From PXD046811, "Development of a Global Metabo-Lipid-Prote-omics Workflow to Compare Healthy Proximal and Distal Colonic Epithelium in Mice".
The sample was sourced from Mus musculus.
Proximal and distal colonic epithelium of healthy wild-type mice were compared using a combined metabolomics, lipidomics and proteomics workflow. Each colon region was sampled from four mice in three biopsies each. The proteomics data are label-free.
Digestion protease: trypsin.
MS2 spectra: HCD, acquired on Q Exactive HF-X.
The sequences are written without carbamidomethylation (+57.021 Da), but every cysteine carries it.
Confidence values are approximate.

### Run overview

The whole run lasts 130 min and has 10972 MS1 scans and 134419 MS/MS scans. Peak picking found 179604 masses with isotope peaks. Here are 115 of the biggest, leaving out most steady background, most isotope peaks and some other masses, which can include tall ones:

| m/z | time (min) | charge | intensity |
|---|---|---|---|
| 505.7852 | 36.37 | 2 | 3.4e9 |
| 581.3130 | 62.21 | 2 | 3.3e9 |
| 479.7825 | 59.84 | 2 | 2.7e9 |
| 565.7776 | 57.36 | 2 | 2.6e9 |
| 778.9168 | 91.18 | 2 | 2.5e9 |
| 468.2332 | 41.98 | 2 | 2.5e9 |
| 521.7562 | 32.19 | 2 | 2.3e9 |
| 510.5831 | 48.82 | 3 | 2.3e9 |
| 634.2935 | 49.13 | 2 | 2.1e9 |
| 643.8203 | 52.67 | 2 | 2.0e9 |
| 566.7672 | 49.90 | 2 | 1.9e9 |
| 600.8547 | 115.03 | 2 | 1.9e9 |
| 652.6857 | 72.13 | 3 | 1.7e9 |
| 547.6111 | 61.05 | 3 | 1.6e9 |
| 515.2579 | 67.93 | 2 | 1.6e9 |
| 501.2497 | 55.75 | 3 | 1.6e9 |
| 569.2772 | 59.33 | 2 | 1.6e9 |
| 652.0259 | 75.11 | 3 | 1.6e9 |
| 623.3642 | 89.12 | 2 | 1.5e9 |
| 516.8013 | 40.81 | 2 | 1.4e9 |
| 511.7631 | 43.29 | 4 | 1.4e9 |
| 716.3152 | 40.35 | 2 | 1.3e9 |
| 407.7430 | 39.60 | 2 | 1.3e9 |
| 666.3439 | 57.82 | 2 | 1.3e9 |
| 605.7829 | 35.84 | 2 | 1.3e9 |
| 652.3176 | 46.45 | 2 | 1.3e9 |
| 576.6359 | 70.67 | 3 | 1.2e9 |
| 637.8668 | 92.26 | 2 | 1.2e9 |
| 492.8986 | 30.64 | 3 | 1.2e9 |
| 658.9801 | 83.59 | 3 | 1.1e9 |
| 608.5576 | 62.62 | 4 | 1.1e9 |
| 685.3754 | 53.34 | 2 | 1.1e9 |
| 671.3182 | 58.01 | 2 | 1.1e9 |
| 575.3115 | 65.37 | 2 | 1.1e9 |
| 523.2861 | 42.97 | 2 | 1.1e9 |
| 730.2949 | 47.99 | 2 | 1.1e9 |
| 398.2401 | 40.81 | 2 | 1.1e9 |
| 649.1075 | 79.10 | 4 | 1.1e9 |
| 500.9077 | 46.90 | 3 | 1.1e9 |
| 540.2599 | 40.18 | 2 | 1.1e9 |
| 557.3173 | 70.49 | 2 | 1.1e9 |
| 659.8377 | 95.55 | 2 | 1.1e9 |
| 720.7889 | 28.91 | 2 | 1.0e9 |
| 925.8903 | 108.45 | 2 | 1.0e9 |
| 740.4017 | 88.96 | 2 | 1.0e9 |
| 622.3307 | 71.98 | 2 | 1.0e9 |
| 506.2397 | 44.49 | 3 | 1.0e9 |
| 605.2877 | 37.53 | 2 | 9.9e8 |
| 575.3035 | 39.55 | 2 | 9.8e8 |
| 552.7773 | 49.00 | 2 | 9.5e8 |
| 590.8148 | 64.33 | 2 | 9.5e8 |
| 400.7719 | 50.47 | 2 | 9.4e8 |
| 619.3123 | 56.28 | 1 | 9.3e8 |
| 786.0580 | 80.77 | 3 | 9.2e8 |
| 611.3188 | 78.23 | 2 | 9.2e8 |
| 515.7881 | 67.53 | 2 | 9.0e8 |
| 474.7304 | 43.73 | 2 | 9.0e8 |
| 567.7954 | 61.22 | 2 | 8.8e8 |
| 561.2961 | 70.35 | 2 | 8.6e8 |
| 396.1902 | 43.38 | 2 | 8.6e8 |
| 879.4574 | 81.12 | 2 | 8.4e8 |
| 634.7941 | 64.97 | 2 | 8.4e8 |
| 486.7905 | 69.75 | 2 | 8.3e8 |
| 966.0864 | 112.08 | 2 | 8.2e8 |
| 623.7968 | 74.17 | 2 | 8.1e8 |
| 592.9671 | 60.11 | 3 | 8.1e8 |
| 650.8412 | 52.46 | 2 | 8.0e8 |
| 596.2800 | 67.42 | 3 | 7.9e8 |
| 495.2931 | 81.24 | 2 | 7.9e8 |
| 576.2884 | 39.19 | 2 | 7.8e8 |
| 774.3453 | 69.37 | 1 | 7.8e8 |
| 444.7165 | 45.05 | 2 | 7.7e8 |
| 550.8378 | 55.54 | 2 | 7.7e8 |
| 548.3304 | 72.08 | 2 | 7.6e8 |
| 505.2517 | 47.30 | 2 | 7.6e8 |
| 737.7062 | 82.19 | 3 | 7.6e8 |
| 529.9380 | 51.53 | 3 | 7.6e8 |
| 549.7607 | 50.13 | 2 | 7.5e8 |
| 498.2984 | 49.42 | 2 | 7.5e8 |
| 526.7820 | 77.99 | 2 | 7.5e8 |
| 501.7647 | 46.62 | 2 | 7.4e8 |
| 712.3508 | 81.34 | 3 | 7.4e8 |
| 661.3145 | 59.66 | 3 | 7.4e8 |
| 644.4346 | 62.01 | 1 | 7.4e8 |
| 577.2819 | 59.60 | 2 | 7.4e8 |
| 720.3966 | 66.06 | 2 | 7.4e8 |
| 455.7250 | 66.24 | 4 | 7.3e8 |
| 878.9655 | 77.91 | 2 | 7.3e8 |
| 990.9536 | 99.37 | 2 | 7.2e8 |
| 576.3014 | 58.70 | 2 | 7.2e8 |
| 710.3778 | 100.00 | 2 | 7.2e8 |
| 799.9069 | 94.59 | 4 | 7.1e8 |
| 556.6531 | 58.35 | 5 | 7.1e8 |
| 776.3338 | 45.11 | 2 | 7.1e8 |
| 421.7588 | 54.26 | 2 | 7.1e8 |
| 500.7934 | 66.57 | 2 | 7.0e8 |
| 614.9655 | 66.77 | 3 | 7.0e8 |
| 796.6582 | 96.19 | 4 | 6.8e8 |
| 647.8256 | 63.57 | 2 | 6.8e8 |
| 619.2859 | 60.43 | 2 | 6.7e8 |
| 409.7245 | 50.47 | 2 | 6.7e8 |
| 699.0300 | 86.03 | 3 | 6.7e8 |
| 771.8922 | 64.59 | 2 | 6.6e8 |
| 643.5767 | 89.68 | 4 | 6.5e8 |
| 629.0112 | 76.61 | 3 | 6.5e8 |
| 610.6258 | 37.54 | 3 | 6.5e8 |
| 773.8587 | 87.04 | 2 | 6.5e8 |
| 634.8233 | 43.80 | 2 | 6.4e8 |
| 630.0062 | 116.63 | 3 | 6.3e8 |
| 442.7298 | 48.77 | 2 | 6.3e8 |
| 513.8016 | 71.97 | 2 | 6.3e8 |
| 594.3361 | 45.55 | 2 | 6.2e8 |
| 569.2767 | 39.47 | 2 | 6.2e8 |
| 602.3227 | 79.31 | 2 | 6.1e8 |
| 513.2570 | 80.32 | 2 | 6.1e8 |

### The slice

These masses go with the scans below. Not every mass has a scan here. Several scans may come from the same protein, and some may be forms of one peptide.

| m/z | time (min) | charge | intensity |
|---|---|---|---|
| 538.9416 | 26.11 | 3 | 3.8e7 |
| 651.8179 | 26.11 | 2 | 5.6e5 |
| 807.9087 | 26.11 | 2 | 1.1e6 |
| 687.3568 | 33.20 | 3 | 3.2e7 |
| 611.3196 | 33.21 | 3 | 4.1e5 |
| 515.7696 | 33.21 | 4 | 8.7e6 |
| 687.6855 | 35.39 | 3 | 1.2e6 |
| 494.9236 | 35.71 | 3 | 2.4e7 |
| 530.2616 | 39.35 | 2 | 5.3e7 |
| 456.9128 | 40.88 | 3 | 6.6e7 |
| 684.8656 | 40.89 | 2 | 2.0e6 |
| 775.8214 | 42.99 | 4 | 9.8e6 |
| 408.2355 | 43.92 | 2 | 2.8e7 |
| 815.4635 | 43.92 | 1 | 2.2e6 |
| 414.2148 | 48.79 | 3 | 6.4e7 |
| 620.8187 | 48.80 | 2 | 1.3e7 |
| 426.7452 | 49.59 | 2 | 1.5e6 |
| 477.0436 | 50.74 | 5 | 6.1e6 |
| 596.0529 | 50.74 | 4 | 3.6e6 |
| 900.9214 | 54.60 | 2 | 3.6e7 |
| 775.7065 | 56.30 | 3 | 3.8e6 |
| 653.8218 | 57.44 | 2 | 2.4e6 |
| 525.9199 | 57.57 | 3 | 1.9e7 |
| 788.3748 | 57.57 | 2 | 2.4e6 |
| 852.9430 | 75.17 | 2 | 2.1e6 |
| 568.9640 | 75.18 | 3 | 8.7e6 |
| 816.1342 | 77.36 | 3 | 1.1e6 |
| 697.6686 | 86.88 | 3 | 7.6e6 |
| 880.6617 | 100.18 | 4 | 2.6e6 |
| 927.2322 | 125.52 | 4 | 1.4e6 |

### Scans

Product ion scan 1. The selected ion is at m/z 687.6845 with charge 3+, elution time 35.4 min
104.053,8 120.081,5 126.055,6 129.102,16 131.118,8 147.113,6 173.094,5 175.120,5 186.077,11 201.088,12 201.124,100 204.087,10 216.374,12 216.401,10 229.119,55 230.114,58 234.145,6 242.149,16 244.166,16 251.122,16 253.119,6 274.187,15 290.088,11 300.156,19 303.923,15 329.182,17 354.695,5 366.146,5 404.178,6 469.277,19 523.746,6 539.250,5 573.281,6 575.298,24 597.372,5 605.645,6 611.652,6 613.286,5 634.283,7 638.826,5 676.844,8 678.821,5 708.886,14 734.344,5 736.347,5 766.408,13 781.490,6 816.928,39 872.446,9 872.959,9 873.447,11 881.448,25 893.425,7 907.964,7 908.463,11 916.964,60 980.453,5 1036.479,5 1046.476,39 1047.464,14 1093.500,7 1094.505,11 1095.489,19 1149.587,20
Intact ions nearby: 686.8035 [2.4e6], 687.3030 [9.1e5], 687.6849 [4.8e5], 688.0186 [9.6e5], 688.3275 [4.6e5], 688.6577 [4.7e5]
Matches: {"DLAETN(+0.98)NQHQQALKPQPK": "fairly confident", "DLAETNN(+0.98)QHQQALKPQPK": "doubtful"}
Too few site-determining ions to place the modification firmly.
Protein: Golgi membrane protein 1 (Golm1, Q91XA2)
Peak annotations (top candidate):
147.11 y1
244.17 y2
469.28 y4
597.37 y5
781.49 y7
708.89 y12++
766.41 y13++
816.93 y14++
881.45 y15++
916.96 y16++
611.65 y16+++
229.12 b2
300.16 b3
129.10 y1-H2O
872.45 y15-H2O++
907.96 y16-H2O++
908.46 y16-NH3++
201.12 a2
173.09 int(AE-CO)
201.09 int(AE)

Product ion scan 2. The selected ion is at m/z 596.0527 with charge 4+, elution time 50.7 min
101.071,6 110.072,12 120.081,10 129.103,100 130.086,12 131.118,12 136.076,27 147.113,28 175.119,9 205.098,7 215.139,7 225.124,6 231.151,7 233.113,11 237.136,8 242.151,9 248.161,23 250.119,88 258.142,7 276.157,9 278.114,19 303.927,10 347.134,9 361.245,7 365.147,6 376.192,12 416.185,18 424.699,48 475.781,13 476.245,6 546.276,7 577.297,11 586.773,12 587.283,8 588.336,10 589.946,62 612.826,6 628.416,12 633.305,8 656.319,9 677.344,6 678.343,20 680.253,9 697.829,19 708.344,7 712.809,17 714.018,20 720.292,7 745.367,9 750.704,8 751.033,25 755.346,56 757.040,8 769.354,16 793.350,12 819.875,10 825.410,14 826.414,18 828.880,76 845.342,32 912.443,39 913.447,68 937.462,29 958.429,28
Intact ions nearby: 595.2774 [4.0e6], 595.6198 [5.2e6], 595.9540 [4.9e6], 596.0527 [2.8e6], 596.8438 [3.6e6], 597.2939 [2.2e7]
Matches: {"IQSSHSFQLENVNKLHQDEK": "fairly confident"}
Protein: Golgi membrane protein 1 (Golm1, Q91XA2)
Peak annotations:
147.11 y1
276.16 y2
612.83 y10++
677.34 y11++
714.02 y18+++
242.15 b2
129.10 y1-H2O
130.09 y1-NH3
258.14 y2-H2O
376.19 y6-H2O++
225.12 b2-NH3
769.35 b7-H2O
101.07 imm(Q)
110.07 imm(H)
120.08 imm(F)

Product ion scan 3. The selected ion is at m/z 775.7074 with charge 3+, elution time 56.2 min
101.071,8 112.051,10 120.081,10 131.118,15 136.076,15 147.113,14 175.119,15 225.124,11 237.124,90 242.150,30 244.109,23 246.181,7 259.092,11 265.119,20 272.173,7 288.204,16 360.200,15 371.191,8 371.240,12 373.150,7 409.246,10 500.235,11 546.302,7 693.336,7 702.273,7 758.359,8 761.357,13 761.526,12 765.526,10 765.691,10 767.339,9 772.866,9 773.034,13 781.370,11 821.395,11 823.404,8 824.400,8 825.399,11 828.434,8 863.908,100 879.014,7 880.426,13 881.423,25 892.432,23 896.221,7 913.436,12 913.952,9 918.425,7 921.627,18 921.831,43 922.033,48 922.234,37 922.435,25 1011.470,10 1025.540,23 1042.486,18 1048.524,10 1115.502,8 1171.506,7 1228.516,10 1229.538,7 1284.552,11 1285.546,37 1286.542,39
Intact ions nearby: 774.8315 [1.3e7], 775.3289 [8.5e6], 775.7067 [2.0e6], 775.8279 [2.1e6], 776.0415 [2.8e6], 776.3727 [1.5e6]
Matches: {"LQEEVPSEEQMPQEKGDVPR": "fairly confident"}
Protein: Golgi membrane protein 1 (Golm1, Q91XA2)
Peak annotations:
175.12 y1
272.17 y2
371.24 y3
1025.54 y9
863.91 y15++
913.44 y16++
1042.49 y18++
242.15 b2
371.19 b3
500.24 b4
225.12 b2-NH3
702.27 int(PSEEQM)
101.07 imm(Q)

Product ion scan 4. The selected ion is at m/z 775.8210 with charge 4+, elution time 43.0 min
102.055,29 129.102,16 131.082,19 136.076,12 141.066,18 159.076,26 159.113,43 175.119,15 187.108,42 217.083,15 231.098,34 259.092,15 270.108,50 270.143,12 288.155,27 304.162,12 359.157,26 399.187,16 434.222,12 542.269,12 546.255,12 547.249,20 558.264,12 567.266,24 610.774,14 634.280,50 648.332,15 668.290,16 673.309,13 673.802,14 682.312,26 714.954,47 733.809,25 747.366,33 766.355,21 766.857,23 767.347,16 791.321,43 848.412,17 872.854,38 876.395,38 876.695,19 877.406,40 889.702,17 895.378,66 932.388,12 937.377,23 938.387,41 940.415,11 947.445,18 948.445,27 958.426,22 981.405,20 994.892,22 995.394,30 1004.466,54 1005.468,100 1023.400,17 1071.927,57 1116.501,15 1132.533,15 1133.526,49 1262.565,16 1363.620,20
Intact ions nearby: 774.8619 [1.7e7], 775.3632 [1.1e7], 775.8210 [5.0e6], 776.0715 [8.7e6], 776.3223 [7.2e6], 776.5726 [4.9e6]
Matches: {"ASEEGGGQKNPGDEYDMDENEAESEREK": "confident"}
Protein: Golgi membrane protein 1 (Golm1, Q91XA2)
Peak annotations:
648.33 y5
848.41 y7
546.26 y9++
610.77 y10++
668.29 y11++
733.81 y12++
791.32 y13++
872.85 y14++
937.38 y15++
994.89 y16++
1023.40 y17++
1071.93 y18++
714.95 y18+++
895.38 y24+++
938.39 y25+++
981.41 y26+++
159.08 b2
958.43 b10
129.10 y1-H2O
141.07 b2-H2O
270.11 b3-H2O
940.42 b10-H2O
131.08 a2
102.06 imm(E)
136.08 imm(Y)
995.39 y16++ isotope
Probably mixed in: SVTEQGAELSNEER (2+), giving y1 175.12, b2 187.11, b3 288.16, y2 304.16, y4 547.25, y5 634.28, y6 747.37, y8 947.45, y9 1004.47, y10 1132.53

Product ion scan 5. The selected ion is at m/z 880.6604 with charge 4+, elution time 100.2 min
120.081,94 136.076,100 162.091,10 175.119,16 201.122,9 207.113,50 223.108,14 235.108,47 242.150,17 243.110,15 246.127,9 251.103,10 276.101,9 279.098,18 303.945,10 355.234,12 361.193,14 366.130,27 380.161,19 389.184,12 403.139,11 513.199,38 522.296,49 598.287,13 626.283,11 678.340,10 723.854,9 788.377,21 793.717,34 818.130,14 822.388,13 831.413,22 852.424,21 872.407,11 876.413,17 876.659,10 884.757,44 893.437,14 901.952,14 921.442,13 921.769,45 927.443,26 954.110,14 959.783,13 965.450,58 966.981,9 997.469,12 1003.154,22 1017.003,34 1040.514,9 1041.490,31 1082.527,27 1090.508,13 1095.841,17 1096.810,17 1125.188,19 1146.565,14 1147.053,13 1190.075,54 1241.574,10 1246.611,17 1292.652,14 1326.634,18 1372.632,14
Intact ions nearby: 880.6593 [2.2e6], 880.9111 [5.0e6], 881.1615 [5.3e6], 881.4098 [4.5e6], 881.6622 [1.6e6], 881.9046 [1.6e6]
Matches: {"FSYDLNQCISQMTEVKEQCDERIEEVIR": "confident"}
Protein: Golgi membrane protein 1 (Golm1, Q91XA2)
Peak annotations:
175.12 y1
522.30 y8++
723.85 y11++
788.38 y12++
852.42 y13++
901.95 y14++
1017.00 y16++
678.34 y16+++
1082.53 y17++
1146.57 y18++
1190.08 y19++
793.72 y19+++
1246.61 y20++
831.41 y20+++
1326.63 y21++
884.76 y21+++
927.44 y22+++
965.45 y23+++
1003.15 y24+++
1041.49 y25+++
1095.84 y26+++
235.11 b2
513.20 b4
626.28 b5
893.44 y14-NH3++
380.16 b3-H2O
207.11 a2
598.29 a5
876.41 prec-NH3++++
201.12 int(IS)
223.11 int(SY-CO)
243.11 int(NQ)
251.10 int(SY)
279.10 int(YD)
366.13 int(SYD)
403.14 int(NQC)
120.08 imm(F)
136.08 imm(Y)
876.66 prec-NH3++++ isotope

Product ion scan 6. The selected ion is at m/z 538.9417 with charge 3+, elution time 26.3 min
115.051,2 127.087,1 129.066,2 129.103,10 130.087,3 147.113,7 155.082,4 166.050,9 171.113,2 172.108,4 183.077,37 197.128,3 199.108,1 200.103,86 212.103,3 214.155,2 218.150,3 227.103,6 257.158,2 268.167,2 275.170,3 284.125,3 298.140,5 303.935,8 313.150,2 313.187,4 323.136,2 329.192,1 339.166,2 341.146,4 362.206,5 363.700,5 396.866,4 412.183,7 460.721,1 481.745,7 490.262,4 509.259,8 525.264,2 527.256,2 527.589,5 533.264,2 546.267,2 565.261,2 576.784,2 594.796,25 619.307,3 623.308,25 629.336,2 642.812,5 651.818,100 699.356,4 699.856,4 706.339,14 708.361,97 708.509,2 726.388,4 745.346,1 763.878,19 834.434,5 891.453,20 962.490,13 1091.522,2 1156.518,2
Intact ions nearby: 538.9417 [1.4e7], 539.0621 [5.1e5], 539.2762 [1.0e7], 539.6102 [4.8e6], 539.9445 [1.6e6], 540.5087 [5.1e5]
Matches: {"AQIGGPEAGKSEQSGAK": "confident"}
Protein: Heat shock protein beta-1 (Hspb1, P14602)
Peak annotations:
147.11 y1
218.15 y2
275.17 y3
362.21 y4
490.26 y5
619.31 y6
706.34 y7
834.43 y8
891.45 y9
962.49 y10
481.75 y10++
546.27 y11++
594.80 y12++
623.31 y13++
651.82 y14++
708.36 y15++
200.10 b2
313.19 b3
129.10 y1-H2O
130.09 y1-NH3
642.81 y14-H2O++
699.36 y15-H2O++
763.88 y16-NH3++
183.08 b2-NH3
172.11 a2
533.26 prec-NH3+++
115.05 int(GG)
127.09 int(GP-CO)
129.07 int(AG)
155.08 int(GP)
171.11 int(IG)
199.11 int(PE-CO)
212.10 int(GGP)
227.10 int(PE)
284.13 int(GPE)
298.14 int(PEA)
341.15 int(GGPE)
699.86 y15-H2O++ isotope

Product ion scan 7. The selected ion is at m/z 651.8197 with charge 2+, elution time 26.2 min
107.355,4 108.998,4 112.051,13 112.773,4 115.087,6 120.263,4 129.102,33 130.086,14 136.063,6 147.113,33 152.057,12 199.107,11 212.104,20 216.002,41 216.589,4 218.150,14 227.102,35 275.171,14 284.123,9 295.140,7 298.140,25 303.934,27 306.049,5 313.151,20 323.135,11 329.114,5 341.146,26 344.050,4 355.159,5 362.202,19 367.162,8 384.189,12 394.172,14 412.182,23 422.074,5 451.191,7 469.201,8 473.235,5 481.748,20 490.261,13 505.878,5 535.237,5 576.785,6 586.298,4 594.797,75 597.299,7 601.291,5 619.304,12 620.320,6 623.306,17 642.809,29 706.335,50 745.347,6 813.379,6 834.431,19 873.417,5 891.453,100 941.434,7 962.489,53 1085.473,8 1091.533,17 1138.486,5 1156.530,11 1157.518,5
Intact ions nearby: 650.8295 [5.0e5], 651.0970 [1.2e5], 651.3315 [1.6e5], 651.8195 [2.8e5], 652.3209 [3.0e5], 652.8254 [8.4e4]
Compared with scan 6, this peptide measures about 312.18 Da lighter. The two peak together, so the shorter may have broken off the longer in the ion source. The peaks in common include that scan's y6, y7, y8, y9, y10, y10++, y12++ and y13++.
Matches: {"GGPEAGKSEQSGAK": "confident"}
Protein: Heat shock protein beta-1 (Hspb1, P14602)
Peak annotations:
147.11 y1
218.15 y2
275.17 y3
362.20 y4
490.26 y5
619.30 y6
706.34 y7
834.43 y8
891.45 y9
962.49 y10
481.75 y10++
1091.53 y11
594.80 y12++
623.31 y13++
212.10 b3
341.15 b4
412.18 b5
469.20 b6
597.30 b7
813.38 b9
941.43 b10
1156.53 b13
129.10 y1-H2O
130.09 y1-NH3
473.24 y5-NH3
601.29 y6-H2O
323.14 b4-H2O
394.17 b5-H2O
451.19 b6-H2O
313.15 a4
384.19 a5
642.81 prec-H2O++
199.11 int(PE-CO)
227.10 int(PE)
284.12 int(GPE)
298.14 int(PEA)
355.16 int(GPEA)

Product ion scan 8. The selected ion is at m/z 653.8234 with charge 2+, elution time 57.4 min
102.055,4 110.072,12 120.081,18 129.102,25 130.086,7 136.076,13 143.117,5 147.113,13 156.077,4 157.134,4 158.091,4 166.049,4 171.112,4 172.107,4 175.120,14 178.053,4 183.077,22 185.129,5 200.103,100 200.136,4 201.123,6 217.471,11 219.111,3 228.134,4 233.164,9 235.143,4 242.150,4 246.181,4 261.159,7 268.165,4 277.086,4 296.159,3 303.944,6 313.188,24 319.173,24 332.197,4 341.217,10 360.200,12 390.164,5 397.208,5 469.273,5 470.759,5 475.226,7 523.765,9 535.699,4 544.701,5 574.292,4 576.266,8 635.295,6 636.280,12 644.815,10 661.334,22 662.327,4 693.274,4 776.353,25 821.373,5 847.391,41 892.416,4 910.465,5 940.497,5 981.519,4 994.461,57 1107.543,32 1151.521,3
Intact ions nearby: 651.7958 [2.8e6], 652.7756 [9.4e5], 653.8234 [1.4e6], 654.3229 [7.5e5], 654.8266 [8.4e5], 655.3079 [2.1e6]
Matches: {"AQIFAN(+0.98)SVDNAR": "confident"}
Protein: Keratin, type I cytoskeletal 18 (Krt18, P05784) (or a close relative)
Peak annotations:
175.12 y1
360.20 y3
475.23 y4
574.29 y5
661.33 y6
776.35 y7
847.39 y8
994.46 y9
1107.54 y10
200.10 b2
313.19 b3
158.09 y1-NH3
183.08 b2-NH3
296.16 b3-NH3
172.11 a2
644.82 prec-H2O++
219.11 int(FA)
233.16 int(IF-CO)
242.15 int(QI)
261.16 int(IF)
332.20 int(IFA)
120.08 imm(F)

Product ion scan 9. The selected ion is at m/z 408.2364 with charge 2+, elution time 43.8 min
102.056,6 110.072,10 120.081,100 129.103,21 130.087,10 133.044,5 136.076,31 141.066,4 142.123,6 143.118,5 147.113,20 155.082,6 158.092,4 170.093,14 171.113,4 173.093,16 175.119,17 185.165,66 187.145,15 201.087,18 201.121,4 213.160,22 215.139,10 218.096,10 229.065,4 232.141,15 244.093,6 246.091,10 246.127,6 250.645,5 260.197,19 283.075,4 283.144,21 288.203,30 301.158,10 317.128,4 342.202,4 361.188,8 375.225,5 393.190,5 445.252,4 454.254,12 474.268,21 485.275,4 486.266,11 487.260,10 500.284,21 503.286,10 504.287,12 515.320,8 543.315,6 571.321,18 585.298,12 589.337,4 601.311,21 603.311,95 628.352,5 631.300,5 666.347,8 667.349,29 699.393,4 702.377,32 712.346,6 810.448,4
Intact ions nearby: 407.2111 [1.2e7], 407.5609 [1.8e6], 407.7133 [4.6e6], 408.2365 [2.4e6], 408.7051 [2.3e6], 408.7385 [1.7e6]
Matches: {"IVELEGR": "fairly confident", "IVEDAIR": "doubtful"}
Different peptides fit this precursor.
Protein: Golgi membrane protein 1 (Golm1, Q91XA2)
Peak annotations (top candidate):
175.12 y1
232.14 y2
361.19 y3
474.27 y4
603.31 y5
702.38 y6
213.16 b2
342.20 b3
158.09 y1-NH3
585.30 y5-H2O
185.17 a2
102.06 imm(E)

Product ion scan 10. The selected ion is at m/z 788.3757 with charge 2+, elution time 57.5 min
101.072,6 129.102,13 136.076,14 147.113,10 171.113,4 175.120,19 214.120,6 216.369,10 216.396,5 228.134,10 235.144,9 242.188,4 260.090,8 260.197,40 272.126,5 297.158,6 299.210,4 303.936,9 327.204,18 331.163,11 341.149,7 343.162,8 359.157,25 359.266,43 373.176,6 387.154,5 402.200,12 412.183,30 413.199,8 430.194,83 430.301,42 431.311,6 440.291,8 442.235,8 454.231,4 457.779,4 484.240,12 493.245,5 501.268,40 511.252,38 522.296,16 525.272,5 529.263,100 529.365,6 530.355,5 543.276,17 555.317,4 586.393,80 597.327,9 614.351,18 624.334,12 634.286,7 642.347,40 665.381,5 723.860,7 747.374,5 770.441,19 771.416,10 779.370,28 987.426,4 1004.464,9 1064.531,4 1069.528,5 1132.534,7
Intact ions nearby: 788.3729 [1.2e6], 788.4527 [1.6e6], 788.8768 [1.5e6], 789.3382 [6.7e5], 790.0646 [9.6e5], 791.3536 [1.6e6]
Against scan 5, the neutral mass is about 1943.88 Da lighter. Recurring here: scan 5's y1, y8++ and y11++.
Matches: {"EQCDERIEEVIR": "fairly confident"}
Protein: Golgi membrane protein 1 (Golm1, Q91XA2)
Peak annotations:
175.12 y1
457.78 y7++
522.30 y8++
723.86 y11++
779.37 prec-H2O++
101.07 imm(Q)

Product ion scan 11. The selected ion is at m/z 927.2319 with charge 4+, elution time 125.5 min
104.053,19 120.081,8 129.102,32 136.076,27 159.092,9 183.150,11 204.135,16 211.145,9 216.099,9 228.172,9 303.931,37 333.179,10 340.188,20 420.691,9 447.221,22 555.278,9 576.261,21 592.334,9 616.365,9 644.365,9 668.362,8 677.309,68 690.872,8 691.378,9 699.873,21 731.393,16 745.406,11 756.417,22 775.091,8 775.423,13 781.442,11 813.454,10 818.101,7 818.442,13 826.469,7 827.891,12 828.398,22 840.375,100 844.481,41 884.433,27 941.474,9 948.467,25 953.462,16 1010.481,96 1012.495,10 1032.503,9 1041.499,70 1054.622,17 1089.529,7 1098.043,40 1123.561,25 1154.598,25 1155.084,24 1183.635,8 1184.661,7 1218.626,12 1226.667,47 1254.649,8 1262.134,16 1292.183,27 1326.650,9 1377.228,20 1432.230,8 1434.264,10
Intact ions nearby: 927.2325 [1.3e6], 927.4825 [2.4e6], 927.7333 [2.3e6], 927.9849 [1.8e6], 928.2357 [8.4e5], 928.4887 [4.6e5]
Matches: {"VKTSTVDLPIESQLLWQLDREMLGLYTENEGK": "confident"}
Protein: Heat shock 70 kDa protein 4 (Hspa4, Q571M2)
Peak annotations:
204.14 y2
333.18 y3
447.22 y4
576.26 y5
677.31 y6
840.38 y7
420.69 y7++
953.46 y8
1010.48 y9
1123.56 y10
827.89 y14++
884.43 y15++
948.47 y16++
1041.50 y17++
1098.04 y18++
1154.60 y19++
1218.63 y20++
1262.13 y21++
1326.65 y22++
228.17 b2
616.37 b6
731.39 b7
844.48 b8
1054.62 b10
1183.64 b11
592.33 b11++
699.87 b13++
756.42 b14++
775.09 b20+++
1226.67 b21++
818.10 b21+++
1292.18 b22++
1377.23 b24++
129.10 y1-H2O
1032.50 y17-H2O++
1089.53 y18-NH3++
211.15 b2-NH3
826.47 b8-H2O
690.87 b13-H2O++
691.38 b13-NH3++
216.10 int(SQ)
340.19 int(PIE)
555.28 int(PIESQ)
668.36 int(PIESQL)
104.05 imm(M)
136.08 imm(Y)
159.09 imm(W)
775.42 b20+++ isotope
818.44 b21+++ isotope
828.40 y14++ isotope

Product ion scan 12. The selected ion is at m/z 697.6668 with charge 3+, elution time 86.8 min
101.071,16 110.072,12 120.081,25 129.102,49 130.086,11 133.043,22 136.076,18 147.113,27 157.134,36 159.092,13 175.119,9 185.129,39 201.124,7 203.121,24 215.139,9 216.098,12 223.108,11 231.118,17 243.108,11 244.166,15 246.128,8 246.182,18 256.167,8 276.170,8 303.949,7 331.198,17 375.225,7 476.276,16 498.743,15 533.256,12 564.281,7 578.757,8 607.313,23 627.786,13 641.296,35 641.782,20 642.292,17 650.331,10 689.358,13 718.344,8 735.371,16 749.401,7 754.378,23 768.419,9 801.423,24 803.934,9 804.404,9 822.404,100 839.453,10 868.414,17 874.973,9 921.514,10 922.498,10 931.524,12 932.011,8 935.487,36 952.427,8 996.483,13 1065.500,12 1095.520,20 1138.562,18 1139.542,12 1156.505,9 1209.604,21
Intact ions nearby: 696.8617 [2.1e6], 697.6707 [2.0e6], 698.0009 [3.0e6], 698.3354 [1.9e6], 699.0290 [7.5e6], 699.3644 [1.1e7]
Matches: {"KFSYDLNQCISQMTEVK": "confident"}
Protein: Golgi membrane protein 1 (Golm1, Q91XA2)
Peak annotations:
147.11 y1
246.18 y2
375.23 y3
476.28 y4
607.31 y5
735.37 y6
822.40 y7
935.49 y8
1095.52 y9
276.17 b2
641.30 b5
754.38 b6
868.41 b7
996.48 b8
498.74 b8++
1156.51 b9
578.76 b9++
129.10 y1-H2O
130.09 y1-NH3
718.34 y6-NH3
201.12 int(IS)
216.10 int(SQ)
243.11 int(NQ)
101.07 imm(Q)
120.08 imm(F)
133.04 imm(C(cam))
136.08 imm(Y)

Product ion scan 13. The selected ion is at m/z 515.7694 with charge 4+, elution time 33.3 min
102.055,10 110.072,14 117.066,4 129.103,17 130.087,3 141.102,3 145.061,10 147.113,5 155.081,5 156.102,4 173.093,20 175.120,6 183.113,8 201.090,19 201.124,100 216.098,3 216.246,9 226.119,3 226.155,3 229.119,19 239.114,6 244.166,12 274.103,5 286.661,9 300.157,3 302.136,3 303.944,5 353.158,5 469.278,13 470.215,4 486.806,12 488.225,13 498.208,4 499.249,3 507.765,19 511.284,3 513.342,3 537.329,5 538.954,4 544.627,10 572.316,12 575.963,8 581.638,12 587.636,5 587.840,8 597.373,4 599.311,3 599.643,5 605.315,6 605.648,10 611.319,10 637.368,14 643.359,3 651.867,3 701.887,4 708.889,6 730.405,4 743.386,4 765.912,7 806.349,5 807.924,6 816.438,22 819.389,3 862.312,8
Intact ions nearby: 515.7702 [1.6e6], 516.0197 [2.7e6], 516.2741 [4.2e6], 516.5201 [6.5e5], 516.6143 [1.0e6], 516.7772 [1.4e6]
Compared with scan 1, the neutral mass is about 0.98 Da lighter. Recurring here: scan 1's b2, b3, y1, y2, y4, y5 and y12++. Moved by the same mass, divided by the ion's charge: that scan's y13++ to 765.91, y14++ to 816.44, y16+++ to 611.32.
Matches: {"DLAETNNQHQQALKPQPK": "confident"}
Protein: Golgi membrane protein 1 (Golm1, Q91XA2)
Peak annotations:
147.11 y1
244.17 y2
469.28 y4
597.37 y5
587.84 y10++
651.87 y11++
708.89 y12++
765.91 y13++
816.44 y14++
544.63 y14+++
587.64 y15+++
611.32 y16+++
229.12 b2
300.16 b3
129.10 y1-H2O
130.09 y1-NH3
226.16 y2-H2O
643.36 y11-NH3++
807.92 y14-NH3++
201.12 a2
216.10 int(TN)
226.12 int(PQ)
302.14 int(AET)
102.06 imm(E)
110.07 imm(H)

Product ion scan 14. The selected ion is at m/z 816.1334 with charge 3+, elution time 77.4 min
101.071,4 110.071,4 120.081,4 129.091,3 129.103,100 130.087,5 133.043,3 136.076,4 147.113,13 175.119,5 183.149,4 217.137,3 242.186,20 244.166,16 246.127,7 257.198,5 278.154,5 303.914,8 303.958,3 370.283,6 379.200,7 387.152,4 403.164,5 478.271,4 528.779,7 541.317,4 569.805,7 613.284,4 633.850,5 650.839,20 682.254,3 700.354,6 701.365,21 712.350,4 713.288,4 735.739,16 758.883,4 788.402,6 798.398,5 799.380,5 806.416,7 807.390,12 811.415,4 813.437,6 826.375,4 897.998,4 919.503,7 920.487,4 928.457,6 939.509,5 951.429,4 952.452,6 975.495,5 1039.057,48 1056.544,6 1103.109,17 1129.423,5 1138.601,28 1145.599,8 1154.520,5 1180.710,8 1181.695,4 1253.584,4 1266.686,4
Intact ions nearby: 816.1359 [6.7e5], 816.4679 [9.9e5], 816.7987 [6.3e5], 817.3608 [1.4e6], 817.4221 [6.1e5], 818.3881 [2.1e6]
Matches: {"LKKPADITDVVKPIDLPTEEPK": "fairly confident"}
Protein: Kallikrein-1 (Klk1, P15947) (or a close relative)
Peak annotations:
147.11 y1
244.17 y2
700.35 y6
813.44 y7
928.46 y8
1138.60 y10
569.81 y10++
1266.69 y11
633.85 y11++
1039.06 y19++
1103.11 y20++
735.74 y20+++
242.19 b2
370.28 b3
541.32 b10++
1180.71 b11
129.10 y1-H2O
130.09 y1-NH3
613.28 int(PADITD)

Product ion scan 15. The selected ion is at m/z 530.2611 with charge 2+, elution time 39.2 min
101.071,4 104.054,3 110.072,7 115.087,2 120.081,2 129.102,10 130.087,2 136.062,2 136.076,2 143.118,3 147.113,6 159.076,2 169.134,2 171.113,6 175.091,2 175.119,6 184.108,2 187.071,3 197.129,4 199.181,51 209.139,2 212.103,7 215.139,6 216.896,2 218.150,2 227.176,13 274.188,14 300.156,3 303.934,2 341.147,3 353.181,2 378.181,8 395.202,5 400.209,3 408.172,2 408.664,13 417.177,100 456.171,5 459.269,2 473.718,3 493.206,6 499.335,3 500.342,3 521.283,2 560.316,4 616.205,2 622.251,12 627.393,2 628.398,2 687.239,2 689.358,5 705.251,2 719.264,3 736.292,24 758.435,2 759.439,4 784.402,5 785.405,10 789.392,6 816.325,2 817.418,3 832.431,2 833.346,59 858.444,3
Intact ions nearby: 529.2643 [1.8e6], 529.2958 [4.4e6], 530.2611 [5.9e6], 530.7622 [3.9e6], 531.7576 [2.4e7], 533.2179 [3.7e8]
Matches: {"LLPNEDCAK": "confident"}
Protein: Kallikrein-1 (Klk1, P15947) (or a close relative)
Peak annotations:
147.11 y1
218.15 y2
378.18 y3
493.21 y4
622.25 y5
736.29 y6
833.35 y7
417.18 y7++
473.72 y8++
227.18 b2
129.10 y1-H2O
130.09 y1-NH3
719.26 y6-NH3
816.33 y7-NH3
408.17 y7-H2O++
408.66 y7-NH3++
199.18 a2
184.11 int(PN-CO)
212.10 int(PN)
341.15 int(PNE)
456.17 int(PNED)
616.21 int(PNEDC)
687.24 int(PNEDCA)

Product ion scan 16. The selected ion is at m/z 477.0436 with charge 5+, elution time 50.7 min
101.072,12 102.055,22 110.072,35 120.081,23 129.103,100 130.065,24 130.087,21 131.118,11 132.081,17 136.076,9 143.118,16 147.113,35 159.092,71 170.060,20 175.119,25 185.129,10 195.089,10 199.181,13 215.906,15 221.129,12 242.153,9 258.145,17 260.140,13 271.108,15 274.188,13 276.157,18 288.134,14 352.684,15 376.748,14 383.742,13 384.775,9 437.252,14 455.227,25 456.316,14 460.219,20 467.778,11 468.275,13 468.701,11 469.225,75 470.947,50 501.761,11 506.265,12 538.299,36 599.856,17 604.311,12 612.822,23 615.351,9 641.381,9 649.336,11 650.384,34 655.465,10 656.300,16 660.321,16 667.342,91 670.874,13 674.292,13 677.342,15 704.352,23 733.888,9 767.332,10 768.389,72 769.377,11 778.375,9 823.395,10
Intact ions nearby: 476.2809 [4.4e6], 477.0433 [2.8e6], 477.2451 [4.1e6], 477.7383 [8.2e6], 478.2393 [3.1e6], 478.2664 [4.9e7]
Same neutral mass as scan 2, in a different charge state and at about the same time. The peaks in common include that scan's b2, y1, y2, y10++ and y11++.
Matches: {"IQSSHSFQLENVNKLHQDEK": "fairly confident"}
Protein: Golgi membrane protein 1 (Golm1, Q91XA2)
Peak annotations:
147.11 y1
276.16 y2
656.30 y5
769.38 y6
506.27 y8++
612.82 y10++
677.34 y11++
733.89 y12++
242.15 b2
129.10 y1-H2O
130.09 y1-NH3
258.15 y2-H2O
130.07 y2-NH3++
604.31 y10-NH3++
101.07 imm(Q)
102.06 imm(E)
110.07 imm(H)
120.08 imm(F)

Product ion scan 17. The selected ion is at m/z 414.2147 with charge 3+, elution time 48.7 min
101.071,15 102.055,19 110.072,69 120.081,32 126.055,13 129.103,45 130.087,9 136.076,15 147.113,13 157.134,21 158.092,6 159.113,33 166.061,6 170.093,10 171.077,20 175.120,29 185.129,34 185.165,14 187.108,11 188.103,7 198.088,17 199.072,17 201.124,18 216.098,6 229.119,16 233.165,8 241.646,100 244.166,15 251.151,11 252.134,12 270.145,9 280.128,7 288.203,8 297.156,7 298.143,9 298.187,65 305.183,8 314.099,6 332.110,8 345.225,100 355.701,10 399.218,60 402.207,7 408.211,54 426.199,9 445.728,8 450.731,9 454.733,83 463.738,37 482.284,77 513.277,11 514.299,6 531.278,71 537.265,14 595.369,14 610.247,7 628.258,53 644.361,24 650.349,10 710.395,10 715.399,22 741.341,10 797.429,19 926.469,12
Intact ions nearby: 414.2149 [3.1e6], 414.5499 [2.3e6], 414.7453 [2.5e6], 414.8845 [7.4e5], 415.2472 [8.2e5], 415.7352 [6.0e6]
Matches: {"QSVESDIHGLR": "confident"}
Protein: Keratin, type I cytoskeletal 18 (Krt18, P05784) (or a close relative)
Peak annotations:
175.12 y1
288.20 y2
345.23 y3
482.28 y4
241.65 y4++
595.37 y5
298.19 y5++
710.40 y6
355.70 y6++
797.43 y7
399.22 y7++
926.47 y8
463.74 y8++
513.28 y9++
216.10 b2
158.09 y1-NH3
454.73 y8-H2O++
198.09 b2-H2O
199.07 b2-NH3
297.16 b3-H2O
298.14 b3-NH3
426.20 b4-H2O
628.26 b6-H2O
741.34 b7-H2O
101.07 a1
188.10 a2
408.21 prec-H2O+++
159.11 int(SV-CO)
187.11 int(SV)
201.12 int(VE-CO)
229.12 int(VE)
251.15 int(IH)
314.10 int(ESD-H2O)
332.11 int(ESD)
102.06 imm(E)
110.07 imm(H)
Probably mixed in: IAIPEASK (2+), giving y1 147.11, b2 185.13, y3 305.18, y5 531.28, y6 644.36, y7 715.40

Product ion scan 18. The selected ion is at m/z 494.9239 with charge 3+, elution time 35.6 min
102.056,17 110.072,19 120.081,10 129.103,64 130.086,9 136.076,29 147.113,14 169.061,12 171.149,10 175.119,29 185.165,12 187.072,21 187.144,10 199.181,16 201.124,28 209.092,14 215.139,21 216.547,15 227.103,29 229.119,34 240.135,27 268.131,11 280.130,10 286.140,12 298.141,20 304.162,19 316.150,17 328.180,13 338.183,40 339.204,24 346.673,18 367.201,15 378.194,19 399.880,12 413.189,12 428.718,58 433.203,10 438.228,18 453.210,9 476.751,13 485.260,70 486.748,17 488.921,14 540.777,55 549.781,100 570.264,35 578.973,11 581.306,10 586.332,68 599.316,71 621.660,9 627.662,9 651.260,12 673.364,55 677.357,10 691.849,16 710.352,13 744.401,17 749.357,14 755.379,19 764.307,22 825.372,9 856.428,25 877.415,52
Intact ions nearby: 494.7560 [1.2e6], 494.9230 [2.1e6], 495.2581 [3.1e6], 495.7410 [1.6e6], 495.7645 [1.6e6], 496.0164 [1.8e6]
Matches: {"EGVVEITGKHEER": "confident"}
Protein: Heat shock protein beta-1 (Hspb1, P14602)
Peak annotations:
175.12 y1
304.16 y2
433.20 y3
570.26 y4
755.38 y6
378.19 y6++
856.43 y7
428.72 y7++
485.26 y8++
549.78 y9++
599.32 y10++
399.88 y10+++
677.36 y12++
187.07 b2
286.14 b3
476.75 y8-NH3++
540.78 y9-H2O++
169.06 b2-H2O
268.13 b3-H2O
367.20 b4-H2O
102.06 a1
488.92 prec-H2O+++
187.14 int(IT-CO)
201.12 int(VE-CO)
215.14 int(IT)
229.12 int(VE)
110.07 imm(H)

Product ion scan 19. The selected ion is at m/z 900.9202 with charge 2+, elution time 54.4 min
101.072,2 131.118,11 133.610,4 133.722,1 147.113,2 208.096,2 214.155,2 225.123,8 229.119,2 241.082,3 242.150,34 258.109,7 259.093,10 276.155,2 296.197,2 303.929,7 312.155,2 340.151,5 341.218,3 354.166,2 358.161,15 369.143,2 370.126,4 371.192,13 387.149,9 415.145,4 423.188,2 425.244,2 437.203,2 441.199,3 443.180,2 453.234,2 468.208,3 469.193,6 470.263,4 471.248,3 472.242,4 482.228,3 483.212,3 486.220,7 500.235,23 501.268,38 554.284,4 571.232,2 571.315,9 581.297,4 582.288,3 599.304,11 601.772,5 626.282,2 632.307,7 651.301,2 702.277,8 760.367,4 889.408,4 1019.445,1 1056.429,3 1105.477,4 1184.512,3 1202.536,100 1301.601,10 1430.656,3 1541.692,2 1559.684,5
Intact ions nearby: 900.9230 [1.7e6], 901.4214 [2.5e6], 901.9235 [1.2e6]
Relative to scan 3, the neutral mass is about 524.27 Da lighter. Recurring here: scan 3's b2, b3 and b4. Moved by the same mass, divided by the ion's charge: that scan's y9 to 501.27 (y4 here), y15++ to 601.77 (y10++ here), y16++ to 651.30 (y11++ here).
Matches: {"LQEEVPSEEQMPQEK": "confident"}
Protein: Golgi membrane protein 1 (Golm1, Q91XA2)
Peak annotations:
147.11 y1
276.16 y2
501.27 y4
632.31 y5
760.37 y6
889.41 y7
1105.48 y9
1202.54 y10
601.77 y10++
1301.60 y11
651.30 y11++
1430.66 y12
1559.68 y13
242.15 b2
371.19 b3
500.24 b4
599.30 b5
1541.69 y13-H2O
225.12 b2-NH3
354.17 b3-NH3
482.23 b4-H2O
483.21 b4-NH3
581.30 b5-H2O
214.16 a2
472.24 a4
229.12 int(EV)
241.08 int(EE-H2O)
258.11 int(QE)
259.09 int(EE)
340.15 int(EEV-H2O)
358.16 int(EEV)
369.14 int(QEE-H2O)
387.15 int(QEE)
443.18 int(PSEE)
486.22 int(QEEV)
571.23 int(PSEEQ)
702.28 int(PSEEQM)
101.07 imm(Q)

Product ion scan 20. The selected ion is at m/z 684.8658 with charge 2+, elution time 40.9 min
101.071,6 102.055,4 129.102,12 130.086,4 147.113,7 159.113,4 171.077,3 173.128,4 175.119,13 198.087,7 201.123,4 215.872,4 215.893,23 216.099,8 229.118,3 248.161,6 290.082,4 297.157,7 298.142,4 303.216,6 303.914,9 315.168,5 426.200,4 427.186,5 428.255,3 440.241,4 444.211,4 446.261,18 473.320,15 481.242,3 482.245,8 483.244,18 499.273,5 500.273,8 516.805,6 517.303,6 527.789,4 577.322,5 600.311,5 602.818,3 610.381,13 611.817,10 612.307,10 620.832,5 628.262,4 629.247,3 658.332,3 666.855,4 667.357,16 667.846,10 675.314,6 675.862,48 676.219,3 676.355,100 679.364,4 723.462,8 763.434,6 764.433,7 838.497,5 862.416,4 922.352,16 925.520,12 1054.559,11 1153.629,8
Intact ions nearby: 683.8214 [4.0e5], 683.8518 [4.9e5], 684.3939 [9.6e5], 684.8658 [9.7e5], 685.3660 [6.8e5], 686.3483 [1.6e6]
Against scan 17, this peptide measures about 128.09 Da heavier. Shared peaks include scan 17's b2. Shifted by that mass: scan 17's y1 to 303.22 (y2 here), y3 to 473.32 (y4 here), y4 to 610.38 (y5 here), y5 to 723.46 (y6 here), y6 to 838.50 (y7 here).
Matches: {"QSVESDIHGLRK": "confident"}
Protein: Keratin, type I cytoskeletal 18 (Krt18, P05784) (or a close relative)
Peak annotations:
147.11 y1
303.22 y2
473.32 y4
610.38 y5
723.46 y6
838.50 y7
925.52 y8
1054.56 y9
527.79 y9++
1153.63 y10
577.32 y10++
620.83 y11++
216.10 b2
315.17 b3
444.21 b4
611.82 b11++
129.10 y1-H2O
130.09 y1-NH3
198.09 b2-H2O
297.16 b3-H2O
298.14 b3-NH3
426.20 b4-H2O
427.19 b4-NH3
628.26 b6-H2O
629.25 b6-NH3
602.82 b11-H2O++
101.07 a1
675.86 prec-H2O++
676.36 prec-NH3++
201.12 int(VE-CO)
229.12 int(VE)
102.06 imm(E)

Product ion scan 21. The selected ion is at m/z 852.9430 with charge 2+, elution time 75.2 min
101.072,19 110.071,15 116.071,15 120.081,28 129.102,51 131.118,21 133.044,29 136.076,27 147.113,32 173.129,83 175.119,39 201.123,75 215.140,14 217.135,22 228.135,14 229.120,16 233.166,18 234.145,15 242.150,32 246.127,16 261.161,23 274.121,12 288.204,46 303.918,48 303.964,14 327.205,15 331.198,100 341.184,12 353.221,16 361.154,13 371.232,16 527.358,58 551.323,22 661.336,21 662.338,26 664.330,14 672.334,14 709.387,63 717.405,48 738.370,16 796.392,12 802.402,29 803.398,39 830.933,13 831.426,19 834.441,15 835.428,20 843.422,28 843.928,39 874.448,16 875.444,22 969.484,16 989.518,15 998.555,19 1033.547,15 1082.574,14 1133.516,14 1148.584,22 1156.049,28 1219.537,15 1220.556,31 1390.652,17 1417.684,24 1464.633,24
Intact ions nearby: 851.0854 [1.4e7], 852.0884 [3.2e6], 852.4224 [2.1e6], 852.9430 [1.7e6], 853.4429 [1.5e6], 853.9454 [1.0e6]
Matches: {"SAEIRDAETTLTELR": "fairly confident"}
Protein: Keratin, type I cytoskeletal 18 (Krt18, P05784) (or a close relative)
Peak annotations:
175.12 y1
288.20 y2
1033.55 y9
1148.58 y10
709.39 y12++
672.33 b6
1417.68 b13

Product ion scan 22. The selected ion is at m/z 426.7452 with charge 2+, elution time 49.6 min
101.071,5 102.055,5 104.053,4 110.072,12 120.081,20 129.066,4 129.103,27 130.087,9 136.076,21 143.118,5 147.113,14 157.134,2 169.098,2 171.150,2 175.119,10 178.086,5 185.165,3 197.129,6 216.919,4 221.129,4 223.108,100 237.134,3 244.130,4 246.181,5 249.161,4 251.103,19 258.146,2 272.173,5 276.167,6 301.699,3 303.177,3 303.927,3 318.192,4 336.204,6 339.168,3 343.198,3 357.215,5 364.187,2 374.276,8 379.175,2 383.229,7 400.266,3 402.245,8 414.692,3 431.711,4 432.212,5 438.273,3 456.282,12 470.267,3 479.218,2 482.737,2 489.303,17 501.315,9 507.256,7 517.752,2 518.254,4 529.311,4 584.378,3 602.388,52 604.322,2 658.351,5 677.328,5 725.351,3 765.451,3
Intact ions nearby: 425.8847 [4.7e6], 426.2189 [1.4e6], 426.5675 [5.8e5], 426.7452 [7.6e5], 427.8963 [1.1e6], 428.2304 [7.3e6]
Matches: {"SYLDKVK": "confident"}
Protein: Keratin, type I cytoskeletal 18 (Krt18, P05784) (or a close relative)
Peak annotations:
147.11 y1
246.18 y2
374.28 y3
489.30 y4
602.39 y5
301.70 y5++
765.45 y6
383.23 y6++
251.10 b2
364.19 b3
479.22 b4
129.10 y1-H2O
130.09 y1-NH3
584.38 y5-H2O
223.11 a2
244.13 int(DK)
343.20 int(DKV)
357.22 int(LDK)
456.28 int(LDKV)
136.08 imm(Y)

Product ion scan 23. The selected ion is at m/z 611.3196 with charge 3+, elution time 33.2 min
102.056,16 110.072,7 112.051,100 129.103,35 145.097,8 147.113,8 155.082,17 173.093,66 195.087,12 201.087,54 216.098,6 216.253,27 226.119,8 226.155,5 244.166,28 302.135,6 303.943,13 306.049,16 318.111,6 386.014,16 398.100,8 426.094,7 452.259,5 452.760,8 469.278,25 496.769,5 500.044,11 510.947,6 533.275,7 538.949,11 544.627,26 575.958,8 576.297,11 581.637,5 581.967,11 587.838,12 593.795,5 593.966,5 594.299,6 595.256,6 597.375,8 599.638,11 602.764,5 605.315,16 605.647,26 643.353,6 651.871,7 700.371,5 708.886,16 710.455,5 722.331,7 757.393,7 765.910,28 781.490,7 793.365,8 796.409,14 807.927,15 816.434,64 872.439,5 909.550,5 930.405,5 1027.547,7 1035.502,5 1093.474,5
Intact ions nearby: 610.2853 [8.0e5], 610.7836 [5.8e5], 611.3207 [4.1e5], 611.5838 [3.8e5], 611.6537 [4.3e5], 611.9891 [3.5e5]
Relative to scan 13, the neutral mass is about 228.11 Da lighter. Recurring here: that scan's y4, y5, y10++, y11++, y12++, y13++, y14++ and y14+++.
Matches: {"AETNNQHQQALKPQPK": "confident"}
Protein: Golgi membrane protein 1 (Golm1, Q91XA2)
Peak annotations:
147.11 y1
244.17 y2
469.28 y4
597.38 y5
710.46 y6
781.49 y7
909.55 y8
587.84 y10++
651.87 y11++
708.89 y12++
765.91 y13++
816.43 y14++
544.63 y14+++
201.09 b2
302.14 b3
129.10 y1-H2O
226.16 y2-H2O
643.35 y11-NH3++
700.37 y12-NH3++
757.39 y13-NH3++
807.93 y14-NH3++
872.44 y15-NH3++
173.09 a2
605.32 prec-H2O+++
605.65 prec-NH3+++
216.10 int(TN)
226.12 int(PQ)
102.06 imm(E)
110.07 imm(H)

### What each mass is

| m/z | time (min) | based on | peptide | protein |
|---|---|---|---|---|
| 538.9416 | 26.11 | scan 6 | AQIGGPEAGKSEQSGAK | Hspb1 |
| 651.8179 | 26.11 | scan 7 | GGPEAGKSEQSGAK | Hspb1 |
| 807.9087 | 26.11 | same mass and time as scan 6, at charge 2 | AQIGGPEAGKSEQSGAK | Hspb1 |
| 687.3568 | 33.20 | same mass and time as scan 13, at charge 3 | DLAETNNQHQQALKPQPK | Golm1 |
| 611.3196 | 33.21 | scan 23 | AETNNQHQQALKPQPK | Golm1 |
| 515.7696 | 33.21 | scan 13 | DLAETNNQHQQALKPQPK | Golm1 |
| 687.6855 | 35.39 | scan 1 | DLAETN(+0.98)NQHQQALKPQPK (site uncertain) | Golm1 |
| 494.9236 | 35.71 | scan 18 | EGVVEITGKHEER | Hspb1 |
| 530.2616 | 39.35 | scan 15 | LLPNEDCAK | Klk1 (or a close relative) |
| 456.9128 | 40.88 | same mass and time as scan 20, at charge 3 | QSVESDIHGLRK | Krt18 (or a close relative) |
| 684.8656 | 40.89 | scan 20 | QSVESDIHGLRK | Krt18 (or a close relative) |
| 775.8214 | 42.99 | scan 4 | ASEEGGGQKNPGDEYDMDENEAESEREK | Golm1 |
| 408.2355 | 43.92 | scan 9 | IVELEGR | Golm1 |
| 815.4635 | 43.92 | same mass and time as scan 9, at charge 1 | IVELEGR | Golm1 |
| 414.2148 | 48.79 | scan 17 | QSVESDIHGLR | Krt18 (or a close relative) |
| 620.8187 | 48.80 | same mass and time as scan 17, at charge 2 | QSVESDIHGLR | Krt18 (or a close relative) |
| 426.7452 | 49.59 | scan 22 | SYLDKVK | Krt18 (or a close relative) |
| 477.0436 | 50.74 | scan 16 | IQSSHSFQLENVNKLHQDEK | Golm1 |
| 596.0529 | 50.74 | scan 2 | IQSSHSFQLENVNKLHQDEK | Golm1 |
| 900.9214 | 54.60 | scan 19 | LQEEVPSEEQMPQEK | Golm1 |
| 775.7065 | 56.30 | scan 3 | LQEEVPSEEQMPQEKGDVPR | Golm1 |
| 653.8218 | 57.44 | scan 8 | AQIFAN(+0.98)SVDNAR | Krt18 (or a close relative) |
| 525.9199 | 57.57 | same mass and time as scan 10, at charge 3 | EQCDERIEEVIR | Golm1 |
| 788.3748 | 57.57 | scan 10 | EQCDERIEEVIR | Golm1 |
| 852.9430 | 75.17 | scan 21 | SAEIRDAETTLTELR | Krt18 (or a close relative) |
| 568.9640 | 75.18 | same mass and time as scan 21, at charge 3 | SAEIRDAETTLTELR | Krt18 (or a close relative) |
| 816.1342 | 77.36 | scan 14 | LKKPADITDVVKPIDLPTEEPK | Klk1 (or a close relative) |
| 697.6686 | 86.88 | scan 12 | KFSYDLNQCISQMTEVK | Golm1 |
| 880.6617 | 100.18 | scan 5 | FSYDLNQCISQMTEVKEQCDERIEEVIR | Golm1 |
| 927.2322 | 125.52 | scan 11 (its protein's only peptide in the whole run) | VKTSTVDLPIESQLLWQLDREMLGLYTENEGK | Hspa4 (rests on one peptide) |

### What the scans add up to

- Scans 1, 2, 3, 4, 5, 9, 10, 12, 13, 16, 19 and 23: 10 peptides of Golgi membrane protein 1 (Golm1, Q91XA2). These scans cover residues 46-52, 84-103, 151-179, 189-226 and 318-345 of its 393 residues.
- Scans 6, 7 and 18: 3 peptides of Heat shock protein beta-1 (Hspb1, P14602). These scans cover residues 119-131 and 193-209 of its 209 residues.
- Scans 8, 17, 20, 21 and 22: 5 peptides of Keratin, type I cytoskeletal 18 (Krt18, P05784). These scans cover residues 85-91, 131-142, 169-180 and 279-293 of its 423 residues.
- Scans 14 and 15: 2 peptides of Kallikrein-1 (Klk1, P15947). These scans cover residues 126-147 and 178-186 of its 261 residues. Each could also come from a close relative.